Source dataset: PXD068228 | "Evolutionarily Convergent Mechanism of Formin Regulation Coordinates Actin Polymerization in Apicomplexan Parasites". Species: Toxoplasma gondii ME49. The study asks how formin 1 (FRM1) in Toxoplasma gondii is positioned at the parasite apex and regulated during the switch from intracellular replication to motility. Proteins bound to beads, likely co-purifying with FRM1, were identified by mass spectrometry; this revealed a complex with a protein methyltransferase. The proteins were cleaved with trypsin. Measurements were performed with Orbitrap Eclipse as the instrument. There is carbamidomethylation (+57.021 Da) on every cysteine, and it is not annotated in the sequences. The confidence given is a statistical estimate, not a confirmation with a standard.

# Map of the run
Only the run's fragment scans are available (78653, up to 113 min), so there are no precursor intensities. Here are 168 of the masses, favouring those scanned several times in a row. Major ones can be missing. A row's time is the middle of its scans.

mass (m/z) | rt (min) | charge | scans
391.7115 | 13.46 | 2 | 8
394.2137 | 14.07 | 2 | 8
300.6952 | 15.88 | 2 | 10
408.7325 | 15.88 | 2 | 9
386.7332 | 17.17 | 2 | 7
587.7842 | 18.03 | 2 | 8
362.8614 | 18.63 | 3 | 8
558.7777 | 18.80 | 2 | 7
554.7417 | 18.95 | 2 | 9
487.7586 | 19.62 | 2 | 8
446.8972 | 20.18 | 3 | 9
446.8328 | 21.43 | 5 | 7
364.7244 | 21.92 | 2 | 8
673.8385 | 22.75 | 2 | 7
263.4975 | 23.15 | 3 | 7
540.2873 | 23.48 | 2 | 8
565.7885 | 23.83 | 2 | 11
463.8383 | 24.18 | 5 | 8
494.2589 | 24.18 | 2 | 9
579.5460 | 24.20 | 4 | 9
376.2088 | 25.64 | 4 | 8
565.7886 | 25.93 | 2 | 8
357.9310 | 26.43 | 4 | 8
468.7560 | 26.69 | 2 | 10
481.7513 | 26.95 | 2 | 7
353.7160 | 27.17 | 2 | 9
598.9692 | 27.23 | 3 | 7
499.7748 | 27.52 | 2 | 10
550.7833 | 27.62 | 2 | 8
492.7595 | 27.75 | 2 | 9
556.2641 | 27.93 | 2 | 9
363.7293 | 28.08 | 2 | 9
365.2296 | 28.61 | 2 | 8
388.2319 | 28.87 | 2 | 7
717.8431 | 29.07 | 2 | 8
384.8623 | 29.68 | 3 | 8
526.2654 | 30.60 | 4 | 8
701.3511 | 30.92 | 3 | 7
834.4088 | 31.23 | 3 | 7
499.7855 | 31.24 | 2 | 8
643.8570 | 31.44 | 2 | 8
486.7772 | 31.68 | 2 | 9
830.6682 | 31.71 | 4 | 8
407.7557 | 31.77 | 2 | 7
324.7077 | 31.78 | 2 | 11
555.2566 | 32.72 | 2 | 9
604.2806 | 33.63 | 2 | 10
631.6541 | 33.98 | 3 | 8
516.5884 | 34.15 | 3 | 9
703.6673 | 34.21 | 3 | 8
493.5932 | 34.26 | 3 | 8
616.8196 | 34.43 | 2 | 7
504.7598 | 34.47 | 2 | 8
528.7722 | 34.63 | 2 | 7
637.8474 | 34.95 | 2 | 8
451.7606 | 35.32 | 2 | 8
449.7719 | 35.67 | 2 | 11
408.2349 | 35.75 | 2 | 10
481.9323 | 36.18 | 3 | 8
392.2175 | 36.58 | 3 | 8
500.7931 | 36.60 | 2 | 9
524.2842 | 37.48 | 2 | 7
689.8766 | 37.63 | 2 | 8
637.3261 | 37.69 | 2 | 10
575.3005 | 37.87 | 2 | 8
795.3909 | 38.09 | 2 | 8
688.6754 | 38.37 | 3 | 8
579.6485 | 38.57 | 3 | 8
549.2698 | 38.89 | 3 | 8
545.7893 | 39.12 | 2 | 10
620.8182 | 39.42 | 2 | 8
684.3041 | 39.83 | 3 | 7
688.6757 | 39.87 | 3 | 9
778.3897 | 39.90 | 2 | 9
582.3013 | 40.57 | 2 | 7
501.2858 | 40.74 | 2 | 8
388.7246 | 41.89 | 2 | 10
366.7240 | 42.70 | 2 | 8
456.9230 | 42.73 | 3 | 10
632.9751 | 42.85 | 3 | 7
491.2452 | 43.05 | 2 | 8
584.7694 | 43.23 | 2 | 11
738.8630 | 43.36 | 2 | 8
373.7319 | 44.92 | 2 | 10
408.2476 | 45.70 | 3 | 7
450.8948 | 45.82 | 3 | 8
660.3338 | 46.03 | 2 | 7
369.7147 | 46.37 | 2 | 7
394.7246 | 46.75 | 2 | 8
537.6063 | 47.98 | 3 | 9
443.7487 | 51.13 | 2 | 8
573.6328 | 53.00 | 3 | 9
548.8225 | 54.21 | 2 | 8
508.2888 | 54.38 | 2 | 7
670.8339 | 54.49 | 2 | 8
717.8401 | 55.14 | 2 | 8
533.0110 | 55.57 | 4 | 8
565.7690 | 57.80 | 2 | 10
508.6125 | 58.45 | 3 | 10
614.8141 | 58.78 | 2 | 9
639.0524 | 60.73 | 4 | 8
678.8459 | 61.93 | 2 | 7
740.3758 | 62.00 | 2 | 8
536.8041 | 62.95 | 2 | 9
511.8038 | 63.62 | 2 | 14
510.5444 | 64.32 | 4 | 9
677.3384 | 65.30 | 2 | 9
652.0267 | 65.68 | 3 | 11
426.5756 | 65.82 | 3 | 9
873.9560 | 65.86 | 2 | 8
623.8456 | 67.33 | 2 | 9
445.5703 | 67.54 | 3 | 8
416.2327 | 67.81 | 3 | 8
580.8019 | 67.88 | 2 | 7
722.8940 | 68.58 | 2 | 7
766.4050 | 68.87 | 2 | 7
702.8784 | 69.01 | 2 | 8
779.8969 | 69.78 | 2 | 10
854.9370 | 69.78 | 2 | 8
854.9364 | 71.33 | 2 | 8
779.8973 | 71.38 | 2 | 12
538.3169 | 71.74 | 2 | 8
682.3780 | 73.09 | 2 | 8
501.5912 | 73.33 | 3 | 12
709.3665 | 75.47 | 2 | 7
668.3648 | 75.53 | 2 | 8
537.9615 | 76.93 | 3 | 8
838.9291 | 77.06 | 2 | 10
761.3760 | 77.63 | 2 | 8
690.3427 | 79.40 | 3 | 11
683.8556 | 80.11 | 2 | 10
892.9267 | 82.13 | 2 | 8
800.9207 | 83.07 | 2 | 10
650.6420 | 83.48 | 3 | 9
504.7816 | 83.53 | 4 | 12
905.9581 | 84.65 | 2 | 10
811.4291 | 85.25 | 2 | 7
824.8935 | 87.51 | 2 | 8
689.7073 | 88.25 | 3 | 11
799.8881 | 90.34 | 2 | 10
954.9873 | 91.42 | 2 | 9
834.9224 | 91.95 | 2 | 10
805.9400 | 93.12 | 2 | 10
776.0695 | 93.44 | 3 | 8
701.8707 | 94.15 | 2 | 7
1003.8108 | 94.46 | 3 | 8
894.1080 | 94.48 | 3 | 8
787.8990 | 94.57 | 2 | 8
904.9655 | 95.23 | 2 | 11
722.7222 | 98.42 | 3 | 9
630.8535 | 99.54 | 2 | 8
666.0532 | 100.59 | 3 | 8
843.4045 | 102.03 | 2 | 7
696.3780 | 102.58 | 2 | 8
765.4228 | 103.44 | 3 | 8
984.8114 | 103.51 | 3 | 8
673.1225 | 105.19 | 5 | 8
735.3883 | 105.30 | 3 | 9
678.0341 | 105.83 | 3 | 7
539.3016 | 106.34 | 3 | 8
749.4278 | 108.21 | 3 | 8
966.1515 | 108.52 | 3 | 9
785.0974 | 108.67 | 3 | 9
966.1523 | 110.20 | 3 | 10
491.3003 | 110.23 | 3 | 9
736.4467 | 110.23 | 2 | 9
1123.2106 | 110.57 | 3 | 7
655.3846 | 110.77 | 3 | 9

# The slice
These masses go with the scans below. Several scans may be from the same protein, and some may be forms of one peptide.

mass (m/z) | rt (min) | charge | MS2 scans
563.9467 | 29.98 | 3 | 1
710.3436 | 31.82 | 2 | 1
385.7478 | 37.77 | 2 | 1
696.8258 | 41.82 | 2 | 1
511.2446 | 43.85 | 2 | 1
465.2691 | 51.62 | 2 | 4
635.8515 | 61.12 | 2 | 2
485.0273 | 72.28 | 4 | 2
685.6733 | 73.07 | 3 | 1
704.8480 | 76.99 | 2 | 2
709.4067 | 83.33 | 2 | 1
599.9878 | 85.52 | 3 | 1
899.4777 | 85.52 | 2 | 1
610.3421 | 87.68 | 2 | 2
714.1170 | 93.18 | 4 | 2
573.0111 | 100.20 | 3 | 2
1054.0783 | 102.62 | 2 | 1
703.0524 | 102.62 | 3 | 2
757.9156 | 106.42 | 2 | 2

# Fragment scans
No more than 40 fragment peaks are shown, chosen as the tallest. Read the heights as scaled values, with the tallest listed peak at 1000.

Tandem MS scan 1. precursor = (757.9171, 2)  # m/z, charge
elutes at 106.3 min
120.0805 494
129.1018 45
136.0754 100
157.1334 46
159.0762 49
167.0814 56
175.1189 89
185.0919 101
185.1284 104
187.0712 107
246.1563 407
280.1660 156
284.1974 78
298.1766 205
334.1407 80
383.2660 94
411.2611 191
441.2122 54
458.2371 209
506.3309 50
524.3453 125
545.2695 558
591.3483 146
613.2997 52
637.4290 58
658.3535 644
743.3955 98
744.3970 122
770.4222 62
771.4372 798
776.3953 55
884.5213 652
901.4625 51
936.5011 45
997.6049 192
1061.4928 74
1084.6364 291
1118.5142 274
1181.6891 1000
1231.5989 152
Fragment assignments: y1 +R (175.1189), y2 +A (246.1563), y4 +PD (458.2371), y5 +S (545.2695), y6 +L (658.3535), y7 +L (771.4372), y8 +L (884.5213), y9 +L (997.6049), y10 +S (1084.6364), y11 +P (1181.6891), y11++ (591.3483), b2 +DA (187.0712), b3 +F (334.1407), b7 (744.3970), y4-NH3 (441.2122), b6-H2O (613.2997), a2 (159.0762), int(PS-H2O) (167.0814), int(PS) (185.0919), int(PSL-H2O) (280.1660), int(PSL) (298.1766), int(PSLL) (411.2611), int(PSLLL) (524.3453), int(PSLLLL) (637.4290), Imm-F (120.0805)
Suggested sequence: DAFPSLLLLSPDAR
Posterior probability: 99%
Also possible: -

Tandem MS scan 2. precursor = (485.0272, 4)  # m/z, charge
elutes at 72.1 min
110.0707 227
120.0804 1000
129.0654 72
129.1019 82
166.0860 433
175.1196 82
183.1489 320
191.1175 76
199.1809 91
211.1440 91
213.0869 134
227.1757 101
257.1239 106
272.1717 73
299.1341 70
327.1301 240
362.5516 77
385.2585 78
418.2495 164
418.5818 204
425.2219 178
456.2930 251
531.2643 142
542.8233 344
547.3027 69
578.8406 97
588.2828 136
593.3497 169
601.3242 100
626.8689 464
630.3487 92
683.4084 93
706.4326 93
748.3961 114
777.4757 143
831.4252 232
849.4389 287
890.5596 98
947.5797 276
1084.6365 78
Fragment assignments: y1 +R (175.1196), y2 +P (272.1717), y3 +L (385.2585), y4 +A (456.2930), y5 +H (593.3497), y6 +I (706.4326), y7 +A (777.4757), y8 +L (890.5596), y9 +G (947.5797), y10 +H (1084.6365), y10++ (542.8233), y12++ +PA (626.8689), y12+++ (418.2495), y13++ +L (683.4084), b2 +GA (129.0654), b3 +Q (257.1239), int(PL-CO) (183.1489), int(PL) (211.1440), int(PAHGLA) (547.3027), Imm-H (110.0707), Imm-F (120.0804), y12+++ 13C (418.5818)
Suggested sequence: GAQAFPLPAHGLAIHALPR
Posterior probability: 99%
Also possible: -

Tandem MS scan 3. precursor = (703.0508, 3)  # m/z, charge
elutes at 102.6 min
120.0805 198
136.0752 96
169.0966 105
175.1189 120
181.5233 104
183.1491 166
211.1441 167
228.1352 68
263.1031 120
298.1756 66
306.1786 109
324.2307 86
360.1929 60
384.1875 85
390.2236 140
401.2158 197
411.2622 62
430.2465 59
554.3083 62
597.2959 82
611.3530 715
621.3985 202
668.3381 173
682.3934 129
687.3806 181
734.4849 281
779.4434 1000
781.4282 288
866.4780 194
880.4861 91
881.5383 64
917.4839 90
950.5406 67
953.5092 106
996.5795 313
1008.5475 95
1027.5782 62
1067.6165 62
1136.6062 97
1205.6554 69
Fragment assignments: y1 +R (175.1189), y3 +PE (401.2158), y5 +PL (611.3530), y5++ (306.1786), y6 +A (682.3934), y7 +P (779.4434), y7++ (390.2236), y8 +S (866.4780), y9 +S (953.5092), b2 +LP (211.1441), b3 +L (324.2307), b4 +S (411.2622), b6 +PL (621.3985), b7 +L (734.4849), b9 +FD (996.5795), b10 +A (1067.6165), y3-NH3 (384.1875), a2 (183.1491), int(PA) (169.0966), int(FD) (263.1031), int(PLS) (298.1756), Imm-F (120.0805)
Suggested sequence: LPLSPLLFDASSSPAPLPER
Posterior probability: 99%
Also possible: -

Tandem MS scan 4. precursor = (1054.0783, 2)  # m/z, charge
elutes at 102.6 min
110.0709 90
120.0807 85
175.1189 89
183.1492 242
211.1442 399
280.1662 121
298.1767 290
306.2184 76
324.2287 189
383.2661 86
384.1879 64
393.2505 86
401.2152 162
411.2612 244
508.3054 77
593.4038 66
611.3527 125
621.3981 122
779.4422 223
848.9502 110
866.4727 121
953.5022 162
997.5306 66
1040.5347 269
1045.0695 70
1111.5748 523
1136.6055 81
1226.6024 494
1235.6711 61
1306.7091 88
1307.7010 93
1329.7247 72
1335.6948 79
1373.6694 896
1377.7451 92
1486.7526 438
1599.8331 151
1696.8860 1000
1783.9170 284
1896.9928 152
The same neutral mass as scan 3, in a different charge state and at about the same time. The peaks in common include scan 3's b4, b6, y1, y3, y5, y7, y8 and y9.
Fragment assignments: y1 +R (175.1189), y3 +PE (401.2152), y5 +PL (611.3527), y7 +PA (779.4422), y8 +S (866.4727), y9 +S (953.5022), y10 +S (1040.5347), y11 +A (1111.5748), y12 +D (1226.6024), y13 +F (1373.6694), y14 +L (1486.7526), y15 +L (1599.8331), y16 +P (1696.8860), y16++ (848.9502), y17 +S (1783.9170), y18 +L (1896.9928), y19++ +P (997.5306), b2 +LP (211.1442), b3 +L (324.2287), b4 +S (411.2612), b5 +P (508.3054), b6 +L (621.3981), y3-NH3 (384.1879), b3-H2O (306.2184), b4-H2O (393.2505), a2 (183.1492), a4 (383.2661), a6 (593.4038), precursor-H2O++ (1045.0695), int(PLS-H2O) (280.1662), int(PLS) (298.1767), Imm-F (120.0807)
Suggested sequence: LPLSPLLFDASSSPAPLPER
Posterior probability: 99%
Also possible: -

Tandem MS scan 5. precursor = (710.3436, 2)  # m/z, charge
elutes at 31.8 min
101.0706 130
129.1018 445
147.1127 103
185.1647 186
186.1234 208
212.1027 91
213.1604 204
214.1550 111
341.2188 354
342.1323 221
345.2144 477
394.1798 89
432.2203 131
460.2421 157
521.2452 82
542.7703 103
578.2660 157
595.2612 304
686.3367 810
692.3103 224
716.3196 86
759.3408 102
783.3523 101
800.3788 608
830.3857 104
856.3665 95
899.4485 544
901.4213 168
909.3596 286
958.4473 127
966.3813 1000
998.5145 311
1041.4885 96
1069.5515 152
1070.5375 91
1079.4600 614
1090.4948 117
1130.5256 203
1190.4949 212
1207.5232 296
Fragment assignments: y1 +K (147.1127), y3 +CS (394.1798), y5 +PS (578.2660), y7 +GG (692.3103), y9 +GC (909.3596), y10 +G (966.3813), y11 +L (1079.4600), y12 +Q (1207.5232), b2 +LV (213.1604), b3 +Q (341.2188), y1-H2O (129.1018), y12-NH3 (1190.4949), y12-H2O++ (595.2612), a2 (185.1647), int(GGP) (212.1027), Imm-Q (101.0706)
Suggested sequence: LVQLGGCGGPSCSK
Posterior probability: 99%
Also possible: -
Probable second peptide in the scan: GKPTAGSCAAGTAVVNPEDPTK, charge 3, m/z 710.02; its peaks: b2 (186.1234), y3 (345.2144), y4 (460.2421), y6 (686.3367), y7 (800.3788), b9 (830.3857), y8 (899.4485), b10 (901.4213), b11 (958.4473), y9 (998.5145), y10 (1069.5515), b13 (1130.5256)

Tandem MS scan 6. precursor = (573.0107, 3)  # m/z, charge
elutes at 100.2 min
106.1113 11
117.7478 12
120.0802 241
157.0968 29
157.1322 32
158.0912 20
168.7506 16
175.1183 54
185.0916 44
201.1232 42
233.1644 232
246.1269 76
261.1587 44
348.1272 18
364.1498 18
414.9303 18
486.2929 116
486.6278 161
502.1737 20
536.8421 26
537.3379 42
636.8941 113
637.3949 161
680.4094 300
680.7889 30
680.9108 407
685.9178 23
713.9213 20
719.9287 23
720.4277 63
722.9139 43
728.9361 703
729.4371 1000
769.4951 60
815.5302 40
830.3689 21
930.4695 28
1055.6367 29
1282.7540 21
Fragment assignments: y1 +R (175.1183), y7 (769.4951), y9++ +FR (536.8421), y11++ +SL (636.8941), y12++ +S (680.4094), y13++ +P (728.9361), y13+++ (486.2929), b2 +FL (261.1587), y1-NH3 (158.0912), y9-NH3 (1055.6367), y13-H2O++ (719.9287), y13-NH3++ (720.4277), a2 (233.1644), int(PS-CO) (157.0968), int(PS) (185.0916), int(SL) (201.1232), Imm-F (120.0802), y13+++ 13C (486.6278), y11++ 13C (637.3949), y12++ 13C (680.9108), y13++ 13C (729.4371)
Suggested sequence: FLPSSLFRPLLLSAR
Posterior probability: 90%
Also possible: -

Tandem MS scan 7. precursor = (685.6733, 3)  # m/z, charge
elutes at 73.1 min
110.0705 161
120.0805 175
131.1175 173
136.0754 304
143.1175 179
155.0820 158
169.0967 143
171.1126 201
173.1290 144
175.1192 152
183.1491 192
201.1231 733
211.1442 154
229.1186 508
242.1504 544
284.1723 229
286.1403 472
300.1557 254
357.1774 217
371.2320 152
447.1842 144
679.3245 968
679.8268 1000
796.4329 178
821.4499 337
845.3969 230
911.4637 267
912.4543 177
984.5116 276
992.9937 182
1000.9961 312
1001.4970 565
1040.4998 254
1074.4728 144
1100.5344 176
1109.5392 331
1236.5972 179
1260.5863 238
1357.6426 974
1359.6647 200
Fragment assignments: y2 +HK (284.1723), y7 (796.4329), y8 +D (911.4637), y9 +E (1040.4998), y11 +GY (1260.5863), y12 +P (1357.6426), y12++ (679.3245), b2 +VE (229.1186), b3 +G (286.1403), a2 (201.1231), int(GL-CO) (143.1175), int(PG) (155.0820), int(GL) (171.1126), int(IP-CO) (183.1491), int(IP) (211.1442), int(GLA) (242.1504), int(EGL) (300.1557), int(GLAD) (357.1774), Imm-H (110.0705), Imm-Y (136.0754), y12++ 13C (679.8268)
Suggested sequence: VEGLADIPGYEDEAQALHK
Posterior probability: 90%
Also possible: -

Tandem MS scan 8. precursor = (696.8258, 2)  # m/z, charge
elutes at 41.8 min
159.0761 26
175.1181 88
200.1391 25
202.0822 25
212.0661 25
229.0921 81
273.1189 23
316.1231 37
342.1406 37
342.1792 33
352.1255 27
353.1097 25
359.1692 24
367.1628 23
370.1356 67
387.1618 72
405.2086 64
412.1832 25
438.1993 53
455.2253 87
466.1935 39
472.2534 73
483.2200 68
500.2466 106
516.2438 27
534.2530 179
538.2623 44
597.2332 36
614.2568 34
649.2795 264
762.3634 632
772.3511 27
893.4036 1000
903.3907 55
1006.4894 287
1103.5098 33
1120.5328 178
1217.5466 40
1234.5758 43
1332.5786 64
Fragment assignments: y1 +R (175.1181), y3 +TE (405.2086), y4 +E (534.2530), y5 +D (649.2795), y6 +L (762.3634), y7 +M (893.4036), y8 +L (1006.4894), y9 +N (1120.5328), y10 +N (1234.5758), b2 +AS (159.0761), b3 +N (273.1189), b4 +N (387.1618), b5 +L (500.2466), y4-H2O (516.2438), y7-H2O++ (438.1993), y9-NH3 (1103.5098), y10-NH3 (1217.5466), b4-NH3 (370.1356), b5-NH3 (483.2200), b6-NH3 (614.2568), a4 (359.1692), a5 (472.2534), int(SN) (202.0822), int(NN) (229.0921), int(SNN) (316.1231), int(NNL) (342.1792)
Suggested sequence: ASNNLMLDETER
Posterior probability: 99%
Also possible: -

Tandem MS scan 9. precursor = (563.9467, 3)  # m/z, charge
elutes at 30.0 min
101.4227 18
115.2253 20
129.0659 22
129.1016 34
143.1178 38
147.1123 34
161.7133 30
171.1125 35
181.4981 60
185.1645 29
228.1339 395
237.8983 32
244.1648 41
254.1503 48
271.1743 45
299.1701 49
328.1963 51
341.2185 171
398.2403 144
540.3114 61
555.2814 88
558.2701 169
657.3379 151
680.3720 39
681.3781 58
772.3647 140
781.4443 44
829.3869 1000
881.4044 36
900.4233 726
Fragment assignments: none made
Suggested sequence: no confident match
Part of the spectrum fits: GGLAGDVCGPPK, charge 2, m/z 564.28; its peaks: y1 (147.1123), b3 (228.1339), y2 (244.1648), b4 (299.1701), y3 (341.2185), y4 (398.2403), y5 (558.2701), y6 (657.3379), y7 (772.3647), y8 (829.3869), y9 (900.4233)

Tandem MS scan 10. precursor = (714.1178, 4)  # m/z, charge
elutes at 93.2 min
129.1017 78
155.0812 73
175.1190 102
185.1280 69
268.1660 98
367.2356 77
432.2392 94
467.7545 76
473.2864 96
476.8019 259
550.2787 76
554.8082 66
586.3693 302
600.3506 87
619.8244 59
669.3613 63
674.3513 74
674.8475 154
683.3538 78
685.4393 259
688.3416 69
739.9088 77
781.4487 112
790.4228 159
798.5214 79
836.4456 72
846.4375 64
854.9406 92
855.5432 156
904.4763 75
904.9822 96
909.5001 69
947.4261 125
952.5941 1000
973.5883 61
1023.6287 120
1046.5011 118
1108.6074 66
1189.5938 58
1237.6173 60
Fragment assignments: y1 +R (175.1190), y3 +AW (432.2392), y6 +HLV (781.4487), y7 +Q (909.5001), y9 +AQ (1108.6074), y9++ (554.8082), y11++ +QE (683.3538), y12++ +L (739.9088), y13++ +T (790.4228), y14++ +E (854.9406), y15++ +V (904.4763), b8 (947.4261), b9 +V (1046.5011), b12++ +VET (688.3416), y11-H2O++ (674.3513), y11-NH3++ (674.8475), y14-NH3++ (846.4375), y15++ 13C (904.9822)
Suggested sequence: TKQETETEVVETLQEAQQHLVAWR
Posterior probability: 90%
Also possible: -

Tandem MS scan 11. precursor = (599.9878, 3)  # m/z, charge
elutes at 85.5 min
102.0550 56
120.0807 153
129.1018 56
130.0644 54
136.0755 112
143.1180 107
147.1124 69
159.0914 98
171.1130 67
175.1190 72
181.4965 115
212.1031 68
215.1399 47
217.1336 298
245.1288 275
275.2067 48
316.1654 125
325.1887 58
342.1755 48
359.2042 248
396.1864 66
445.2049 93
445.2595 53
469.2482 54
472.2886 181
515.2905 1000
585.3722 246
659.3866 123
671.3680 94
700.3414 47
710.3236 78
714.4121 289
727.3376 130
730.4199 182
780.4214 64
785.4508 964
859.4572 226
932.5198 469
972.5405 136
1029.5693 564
Fragment assignments: y1 +R (175.1190), y4 +QAA (445.2595), y6 +TL (659.3866), y7 +A (730.4199), y8 +E (859.4572), y9 +I (972.5405), b4 (342.1755), b8 (727.3376), b5-NH3 (396.1864), b8-NH3 (710.3236), Imm-E (102.0550)
Suggested sequence: QAAAAANEVIEATLQAAR
Posterior probability: 90%
Also possible: -

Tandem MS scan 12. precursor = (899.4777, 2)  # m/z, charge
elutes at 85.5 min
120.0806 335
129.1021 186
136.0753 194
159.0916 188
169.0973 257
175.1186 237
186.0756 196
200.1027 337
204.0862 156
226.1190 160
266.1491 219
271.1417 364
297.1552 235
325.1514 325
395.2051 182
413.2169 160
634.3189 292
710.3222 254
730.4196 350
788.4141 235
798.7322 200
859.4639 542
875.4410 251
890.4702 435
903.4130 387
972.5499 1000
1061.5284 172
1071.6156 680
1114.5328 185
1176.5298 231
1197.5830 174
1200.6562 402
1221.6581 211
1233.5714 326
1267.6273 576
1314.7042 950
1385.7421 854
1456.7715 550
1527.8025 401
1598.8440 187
The same neutral mass as scan 11, at another charge and at about the same time. Recurring here: scan 11's y1, y7, y8 and y9.
Fragment assignments: y1 +R (175.1186), y7 (730.4196), y8 +E (859.4639), y9 +I (972.5499), y10 +V (1071.6156), y11 +E (1200.6562), y12 +N (1314.7042), y13 +A (1385.7421), y14 +A (1456.7715), y15 +A (1527.8025), y16 +A (1598.8440), b2 +QA (200.1027), b3 +A (271.1417), b5 +AA (413.2169), b4-NH3 (325.1514), b5-H2O (395.2051), precursor-H2O++ (890.4702)
Suggested sequence: QAAAAANEVIEATLQAAR
Posterior probability: 99%
Also possible: -

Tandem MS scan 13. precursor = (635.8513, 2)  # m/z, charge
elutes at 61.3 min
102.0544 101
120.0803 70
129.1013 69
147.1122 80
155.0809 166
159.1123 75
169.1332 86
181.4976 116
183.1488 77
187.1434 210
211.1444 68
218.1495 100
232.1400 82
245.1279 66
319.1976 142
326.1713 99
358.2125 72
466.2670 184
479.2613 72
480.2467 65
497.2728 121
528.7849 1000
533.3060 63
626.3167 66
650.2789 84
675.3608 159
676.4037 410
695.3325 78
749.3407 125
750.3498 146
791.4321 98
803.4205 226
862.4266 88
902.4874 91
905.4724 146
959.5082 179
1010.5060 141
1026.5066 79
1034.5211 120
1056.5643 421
Fragment assignments: y5 (675.3608), y6 +Q (803.4205), y7 +V (902.4874), y8 +G (959.5082), y9 +P (1056.5643), y9++ (528.7849), a2 (187.1434)
Suggested sequence: TLPGVQQLCVR
Posterior probability: 99%
Also possible: -
Probable second peptide in the scan: QATPVESSAENDPIFTAK, charge 3, m/z 635.65; its peaks: y1 (147.1122), y2 (218.1495), y3 (319.1976), y4 (466.2670), b5 (497.2728), b6 (626.3167), y6 (676.4037), y7 (791.4321), y8 (905.4724), y9 (1034.5211)

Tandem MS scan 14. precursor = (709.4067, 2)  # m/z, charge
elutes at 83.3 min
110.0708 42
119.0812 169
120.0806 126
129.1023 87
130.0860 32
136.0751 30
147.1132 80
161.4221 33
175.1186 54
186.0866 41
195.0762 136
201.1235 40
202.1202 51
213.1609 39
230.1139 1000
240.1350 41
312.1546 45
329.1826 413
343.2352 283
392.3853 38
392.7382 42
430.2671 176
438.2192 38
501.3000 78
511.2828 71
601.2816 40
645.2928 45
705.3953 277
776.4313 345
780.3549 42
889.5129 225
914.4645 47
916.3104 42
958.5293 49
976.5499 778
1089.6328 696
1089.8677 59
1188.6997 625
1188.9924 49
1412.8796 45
Fragment assignments: y1 +K (147.1132), y3 +PV (343.2352), y4 +S (430.2671), y5 +A (501.3000), y7 +GF (705.3953), y8 +A (776.4313), y9 +L (889.5129), y10 +S (976.5499), y11 +L (1089.6328), y12 +V (1188.6997), b2 +TQ (230.1139), b3 +V (329.1826), y1-H2O (129.1023), y1-NH3 (130.0860), y10-H2O (958.5293), b3-NH3 (312.1546), a2 (202.1202), int(LS) (201.1235), int(VL) (213.1609), Imm-F (120.0806)
Suggested sequence: TQVLSLAGFASPVK
Posterior probability: 99%
Also possible: -

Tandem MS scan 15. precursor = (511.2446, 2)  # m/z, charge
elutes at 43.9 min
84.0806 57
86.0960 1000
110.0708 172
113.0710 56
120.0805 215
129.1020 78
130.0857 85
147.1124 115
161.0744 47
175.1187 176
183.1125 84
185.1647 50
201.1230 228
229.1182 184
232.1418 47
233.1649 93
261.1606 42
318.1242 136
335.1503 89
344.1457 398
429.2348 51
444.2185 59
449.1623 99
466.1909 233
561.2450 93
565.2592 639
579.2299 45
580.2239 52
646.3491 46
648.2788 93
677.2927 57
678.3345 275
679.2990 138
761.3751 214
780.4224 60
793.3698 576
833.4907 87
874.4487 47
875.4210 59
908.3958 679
Fragment assignments: y1 +R (175.1187), y2 +C (335.1503), y3 +M (466.1909), y4 +V (565.2592), y6 +DI (793.3698), y7 +D (908.3958), b2 +ID (229.1182), b3 +D (344.1457), y2-NH3 (318.1242), y3-NH3 (449.1623), a2 (201.1230), Imm-L/I (86.0960)
Suggested sequence: IDDIVMCR
Posterior probability: 99%
Also possible: -

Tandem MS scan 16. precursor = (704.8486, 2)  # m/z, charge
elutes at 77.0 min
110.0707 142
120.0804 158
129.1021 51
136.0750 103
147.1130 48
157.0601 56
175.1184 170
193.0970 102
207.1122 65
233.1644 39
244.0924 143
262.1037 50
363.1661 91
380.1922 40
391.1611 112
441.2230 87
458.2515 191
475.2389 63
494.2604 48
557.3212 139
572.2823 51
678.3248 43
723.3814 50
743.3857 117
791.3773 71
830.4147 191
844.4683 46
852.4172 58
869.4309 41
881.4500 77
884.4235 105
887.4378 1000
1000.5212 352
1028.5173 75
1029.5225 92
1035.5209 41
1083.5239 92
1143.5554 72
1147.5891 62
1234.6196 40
Fragment assignments: y1 +R (175.1184), y3 +PW (458.2515), y4 +V (557.3212), y6 +GE (743.3857), y7 +S (830.4147), y8 +G (887.4378), y9 +L (1000.5212), y10 +F (1147.5891), y11 +S (1234.6196), b3 +SSS (262.1037), y3-NH3 (441.2230), y8-H2O (869.4309), b2-H2O (157.0601), b3-H2O (244.0924), b4-H2O (391.1611), Imm-F (120.0804)
Suggested sequence: SSSFLGSGEVPWR
Posterior probability: 99%
Also possible: -

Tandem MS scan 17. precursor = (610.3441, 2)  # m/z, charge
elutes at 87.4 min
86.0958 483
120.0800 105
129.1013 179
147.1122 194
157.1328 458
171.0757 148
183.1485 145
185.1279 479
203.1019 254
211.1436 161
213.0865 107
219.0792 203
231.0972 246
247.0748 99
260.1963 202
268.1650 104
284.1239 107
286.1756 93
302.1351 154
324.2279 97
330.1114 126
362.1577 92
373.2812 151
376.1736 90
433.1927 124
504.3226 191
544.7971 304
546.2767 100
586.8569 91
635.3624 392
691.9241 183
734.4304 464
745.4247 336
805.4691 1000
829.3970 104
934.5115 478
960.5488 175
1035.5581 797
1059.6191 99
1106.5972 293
Fragment assignments: y1 +K (147.1122), y2 +L (260.1963), y3 +I (373.2812), y4 +M (504.3226), y5 +M (635.3624), y6 +V (734.4304), y7 +A (805.4691), y8 +E (934.5115), y9 +T (1035.5581), y10 +A (1106.5972), b2 +LA (185.1279), b3 +T (286.1756), y1-H2O (129.1013), y10-H2O++ (544.7971), b3-H2O (268.1650), b8-H2O (829.3970), a2 (157.1328), int(TE-CO) (203.1019), int(TE-H2O) (213.0865), int(TE) (231.0972), int(ATE-H2O) (284.1239), int(ATE) (302.1351), int(VMM) (362.1577), int(MMI) (376.1736), int(AVMM) (433.1927), Imm-L/I (86.0958)
Suggested sequence: LATEAVMMILK
Posterior probability: 99%
Also possible: -

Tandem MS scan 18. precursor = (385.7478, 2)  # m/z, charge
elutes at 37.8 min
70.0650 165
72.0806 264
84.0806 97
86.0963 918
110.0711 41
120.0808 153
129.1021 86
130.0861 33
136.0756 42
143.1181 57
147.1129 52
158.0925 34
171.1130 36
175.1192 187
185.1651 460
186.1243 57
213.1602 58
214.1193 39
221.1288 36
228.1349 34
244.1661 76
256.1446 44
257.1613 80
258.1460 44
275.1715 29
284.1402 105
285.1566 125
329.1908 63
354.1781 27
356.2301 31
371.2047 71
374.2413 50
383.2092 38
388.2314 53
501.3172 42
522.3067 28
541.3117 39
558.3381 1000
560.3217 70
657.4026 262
Fragment assignments: y1 +R (175.1192), y3 +NV (388.2314), y4 +I (501.3172), y5 +G (558.3381), y6 +V (657.4026), b2 +LV (213.1602), y1-NH3 (158.0925), y2-NH3 (257.1613), y3-NH3 (371.2047), y5-NH3 (541.3117), a2 (185.1651), int(GI-CO) (143.1181), int(GI) (171.1130), int(NV-CO) (186.1243), int(NV) (214.1193), int(IN) (228.1349), int(GIN) (285.1566), Imm-V (72.0806), Imm-L/I (86.0963)
Suggested sequence: LVGINVR
Posterior probability: 99%
Also possible: -

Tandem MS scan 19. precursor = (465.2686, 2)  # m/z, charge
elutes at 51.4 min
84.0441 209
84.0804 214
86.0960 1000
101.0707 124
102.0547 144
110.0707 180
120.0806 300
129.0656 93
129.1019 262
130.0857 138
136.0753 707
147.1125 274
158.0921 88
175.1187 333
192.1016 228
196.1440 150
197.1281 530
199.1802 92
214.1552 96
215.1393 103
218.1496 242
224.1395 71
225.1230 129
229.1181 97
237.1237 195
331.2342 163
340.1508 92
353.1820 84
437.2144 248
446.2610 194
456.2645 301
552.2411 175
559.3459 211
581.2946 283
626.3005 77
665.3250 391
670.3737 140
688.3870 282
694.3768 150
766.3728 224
Fragment assignments: y1 +K (147.1125), y2 +A (218.1496), y3 +L (331.2342), y4 +D (446.2610), y5 +I (559.3459), y6 +E (688.3870), y1-H2O (129.1019), y1-NH3 (130.0857), y6-H2O (670.3737), b2-H2O (224.1395), b2-NH3 (225.1230), b3-H2O (353.1820), b5-H2O (581.2946), b6-H2O (694.3768), a1 (101.0707), a2 (214.1552), precursor-H2O++ (456.2645), int(ID) (229.1181), Imm-E-H2O (84.0441), Imm-K-NH3 (84.0804), Imm-L/I (86.0960), Imm-E (102.0547)
Suggested sequence: QLEIDLAK
Posterior probability: 99%
Also possible: -

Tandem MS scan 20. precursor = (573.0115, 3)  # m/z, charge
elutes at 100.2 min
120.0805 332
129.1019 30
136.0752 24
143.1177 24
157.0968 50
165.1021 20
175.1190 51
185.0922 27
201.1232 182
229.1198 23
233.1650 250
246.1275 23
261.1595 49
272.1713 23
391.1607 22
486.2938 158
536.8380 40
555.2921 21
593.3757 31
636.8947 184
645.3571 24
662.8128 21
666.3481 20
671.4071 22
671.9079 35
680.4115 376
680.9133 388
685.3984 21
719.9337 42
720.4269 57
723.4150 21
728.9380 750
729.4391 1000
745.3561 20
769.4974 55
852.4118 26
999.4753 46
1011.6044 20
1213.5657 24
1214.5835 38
The same precursor as scan 6 and at about the same time. Shared peaks include that scan's b2, y1, y7, y9++, y11++, y12++, y13++ and y13+++.
Fragment assignments: y1 +R (175.1190), y7 (769.4974), y9++ +FR (536.8380), y10++ +L (593.3757), y11++ +S (636.8947), y12++ +S (680.4115), y13++ +P (728.9380), y13+++ (486.2938), b2 +FL (261.1595), b6 (645.3571), y12-H2O++ (671.4071), y12-NH3++ (671.9079), y13-H2O++ (719.9337), y13-NH3++ (720.4269), a2 (233.1650), int(PS-CO) (157.0968), int(PS) (185.0922), int(SL) (201.1232), Imm-F (120.0805), y12++ 13C (680.9133), y13++ 13C (729.4391)
Suggested sequence: FLPSSLFRPLLLSAR
Posterior probability: 99%
Also possible: -

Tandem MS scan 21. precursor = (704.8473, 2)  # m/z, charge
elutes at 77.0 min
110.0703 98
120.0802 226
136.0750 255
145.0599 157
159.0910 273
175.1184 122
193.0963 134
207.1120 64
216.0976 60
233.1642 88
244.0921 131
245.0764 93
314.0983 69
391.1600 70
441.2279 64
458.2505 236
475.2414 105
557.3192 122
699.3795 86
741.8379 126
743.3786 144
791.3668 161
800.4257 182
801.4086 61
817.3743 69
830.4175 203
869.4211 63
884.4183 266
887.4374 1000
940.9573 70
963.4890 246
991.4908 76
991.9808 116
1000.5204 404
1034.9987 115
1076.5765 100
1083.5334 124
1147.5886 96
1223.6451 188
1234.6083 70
Same precursor as scan 16 and at about the same time. Shared peaks include that scan's y1, y3, y4, y6, y7, y8, y9 and y10.
Fragment assignments: y1 +R (175.1184), y3 +PW (458.2505), y4 +V (557.3192), y6 +GE (743.3786), y7 +S (830.4175), y8 +G (887.4374), y9 +L (1000.5204), y10 +F (1147.5886), y3-NH3 (441.2279), y8-H2O (869.4211), b3-H2O (244.0921), b4-H2O (391.1600), int(GS) (145.0599), Imm-F (120.0802), Imm-W (159.0910)
Suggested sequence: SSSFLGSGEVPWR
Posterior probability: 99%
Also possible: -

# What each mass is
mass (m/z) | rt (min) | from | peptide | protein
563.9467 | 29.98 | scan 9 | unknown | -
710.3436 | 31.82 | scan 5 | LVQLGGCGGPSCSK | IgA-specific metalloendopeptidase (S8EXR9)
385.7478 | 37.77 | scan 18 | LVGINVR | T-complex protein 1 subunit delta (A0A125YUI8)
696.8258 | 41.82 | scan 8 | ASNNLMLDETER | T-complex protein 1 subunit delta (A0A125YUI8)
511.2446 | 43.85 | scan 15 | IDDIVMCR | T-complex protein 1 subunit delta (A0A125YUI8)
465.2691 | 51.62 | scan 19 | QLEIDLAK | IgA-specific metalloendopeptidase (S8EXR9)
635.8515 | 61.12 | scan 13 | TLPGVQQLCVR | T-complex protein 1 subunit delta (A0A125YUI8)
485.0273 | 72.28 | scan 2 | GAQAFPLPAHGLAIHALPR | IgA-specific metalloendopeptidase (S8EXR9)
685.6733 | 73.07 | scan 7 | VEGLADIPGYEDEAQALHK | IgA-specific metalloendopeptidase (S8EXR9)
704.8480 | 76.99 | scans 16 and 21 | SSSFLGSGEVPWR | IgA-specific metalloendopeptidase (S8EXR9)
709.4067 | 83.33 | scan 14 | TQVLSLAGFASPVK | IgA-specific metalloendopeptidase (S8EXR9)
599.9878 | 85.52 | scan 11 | QAAAAANEVIEATLQAAR | IgA-specific metalloendopeptidase (S8EXR9)
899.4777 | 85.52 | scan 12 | QAAAAANEVIEATLQAAR | IgA-specific metalloendopeptidase (S8EXR9)
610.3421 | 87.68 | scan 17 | LATEAVMMILK | T-complex protein 1 subunit delta (A0A125YUI8)
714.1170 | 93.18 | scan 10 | TKQETETEVVETLQEAQQHLVAWR | IgA-specific metalloendopeptidase (S8EXR9)
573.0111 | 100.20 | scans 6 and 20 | FLPSSLFRPLLLSAR | IgA-specific metalloendopeptidase (S8EXR9)
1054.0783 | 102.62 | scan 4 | LPLSPLLFDASSSPAPLPER | IgA-specific metalloendopeptidase (S8EXR9)
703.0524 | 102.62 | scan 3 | LPLSPLLFDASSSPAPLPER | IgA-specific metalloendopeptidase (S8EXR9)
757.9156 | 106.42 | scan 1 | DAFPSLLLLSPDAR | IgA-specific metalloendopeptidase (S8EXR9)

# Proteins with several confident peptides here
- Scans 1, 2, 3, 4, 5, 6, 7, 10, 11, 12, 14, 16, 19, 20 and 21: 11 peptides of IgA-specific metalloendopeptidase (TGME49_226950, S8EXR9). These scans cover residues 63-82, 140-153, 165-178, 207-220, 266-284, 364-382, 560-572, 892-909, 954-968, 1063-1086 and 1437-1444 of its 2702 residues.
- Scans 8, 13, 15, 17 and 18: 5 peptides of T-complex protein 1 subunit delta (TGME49_272910, A0A125YUI8). These scans cover residues 395-406, 445-455, 493-499 and 524-542 of its 542 residues.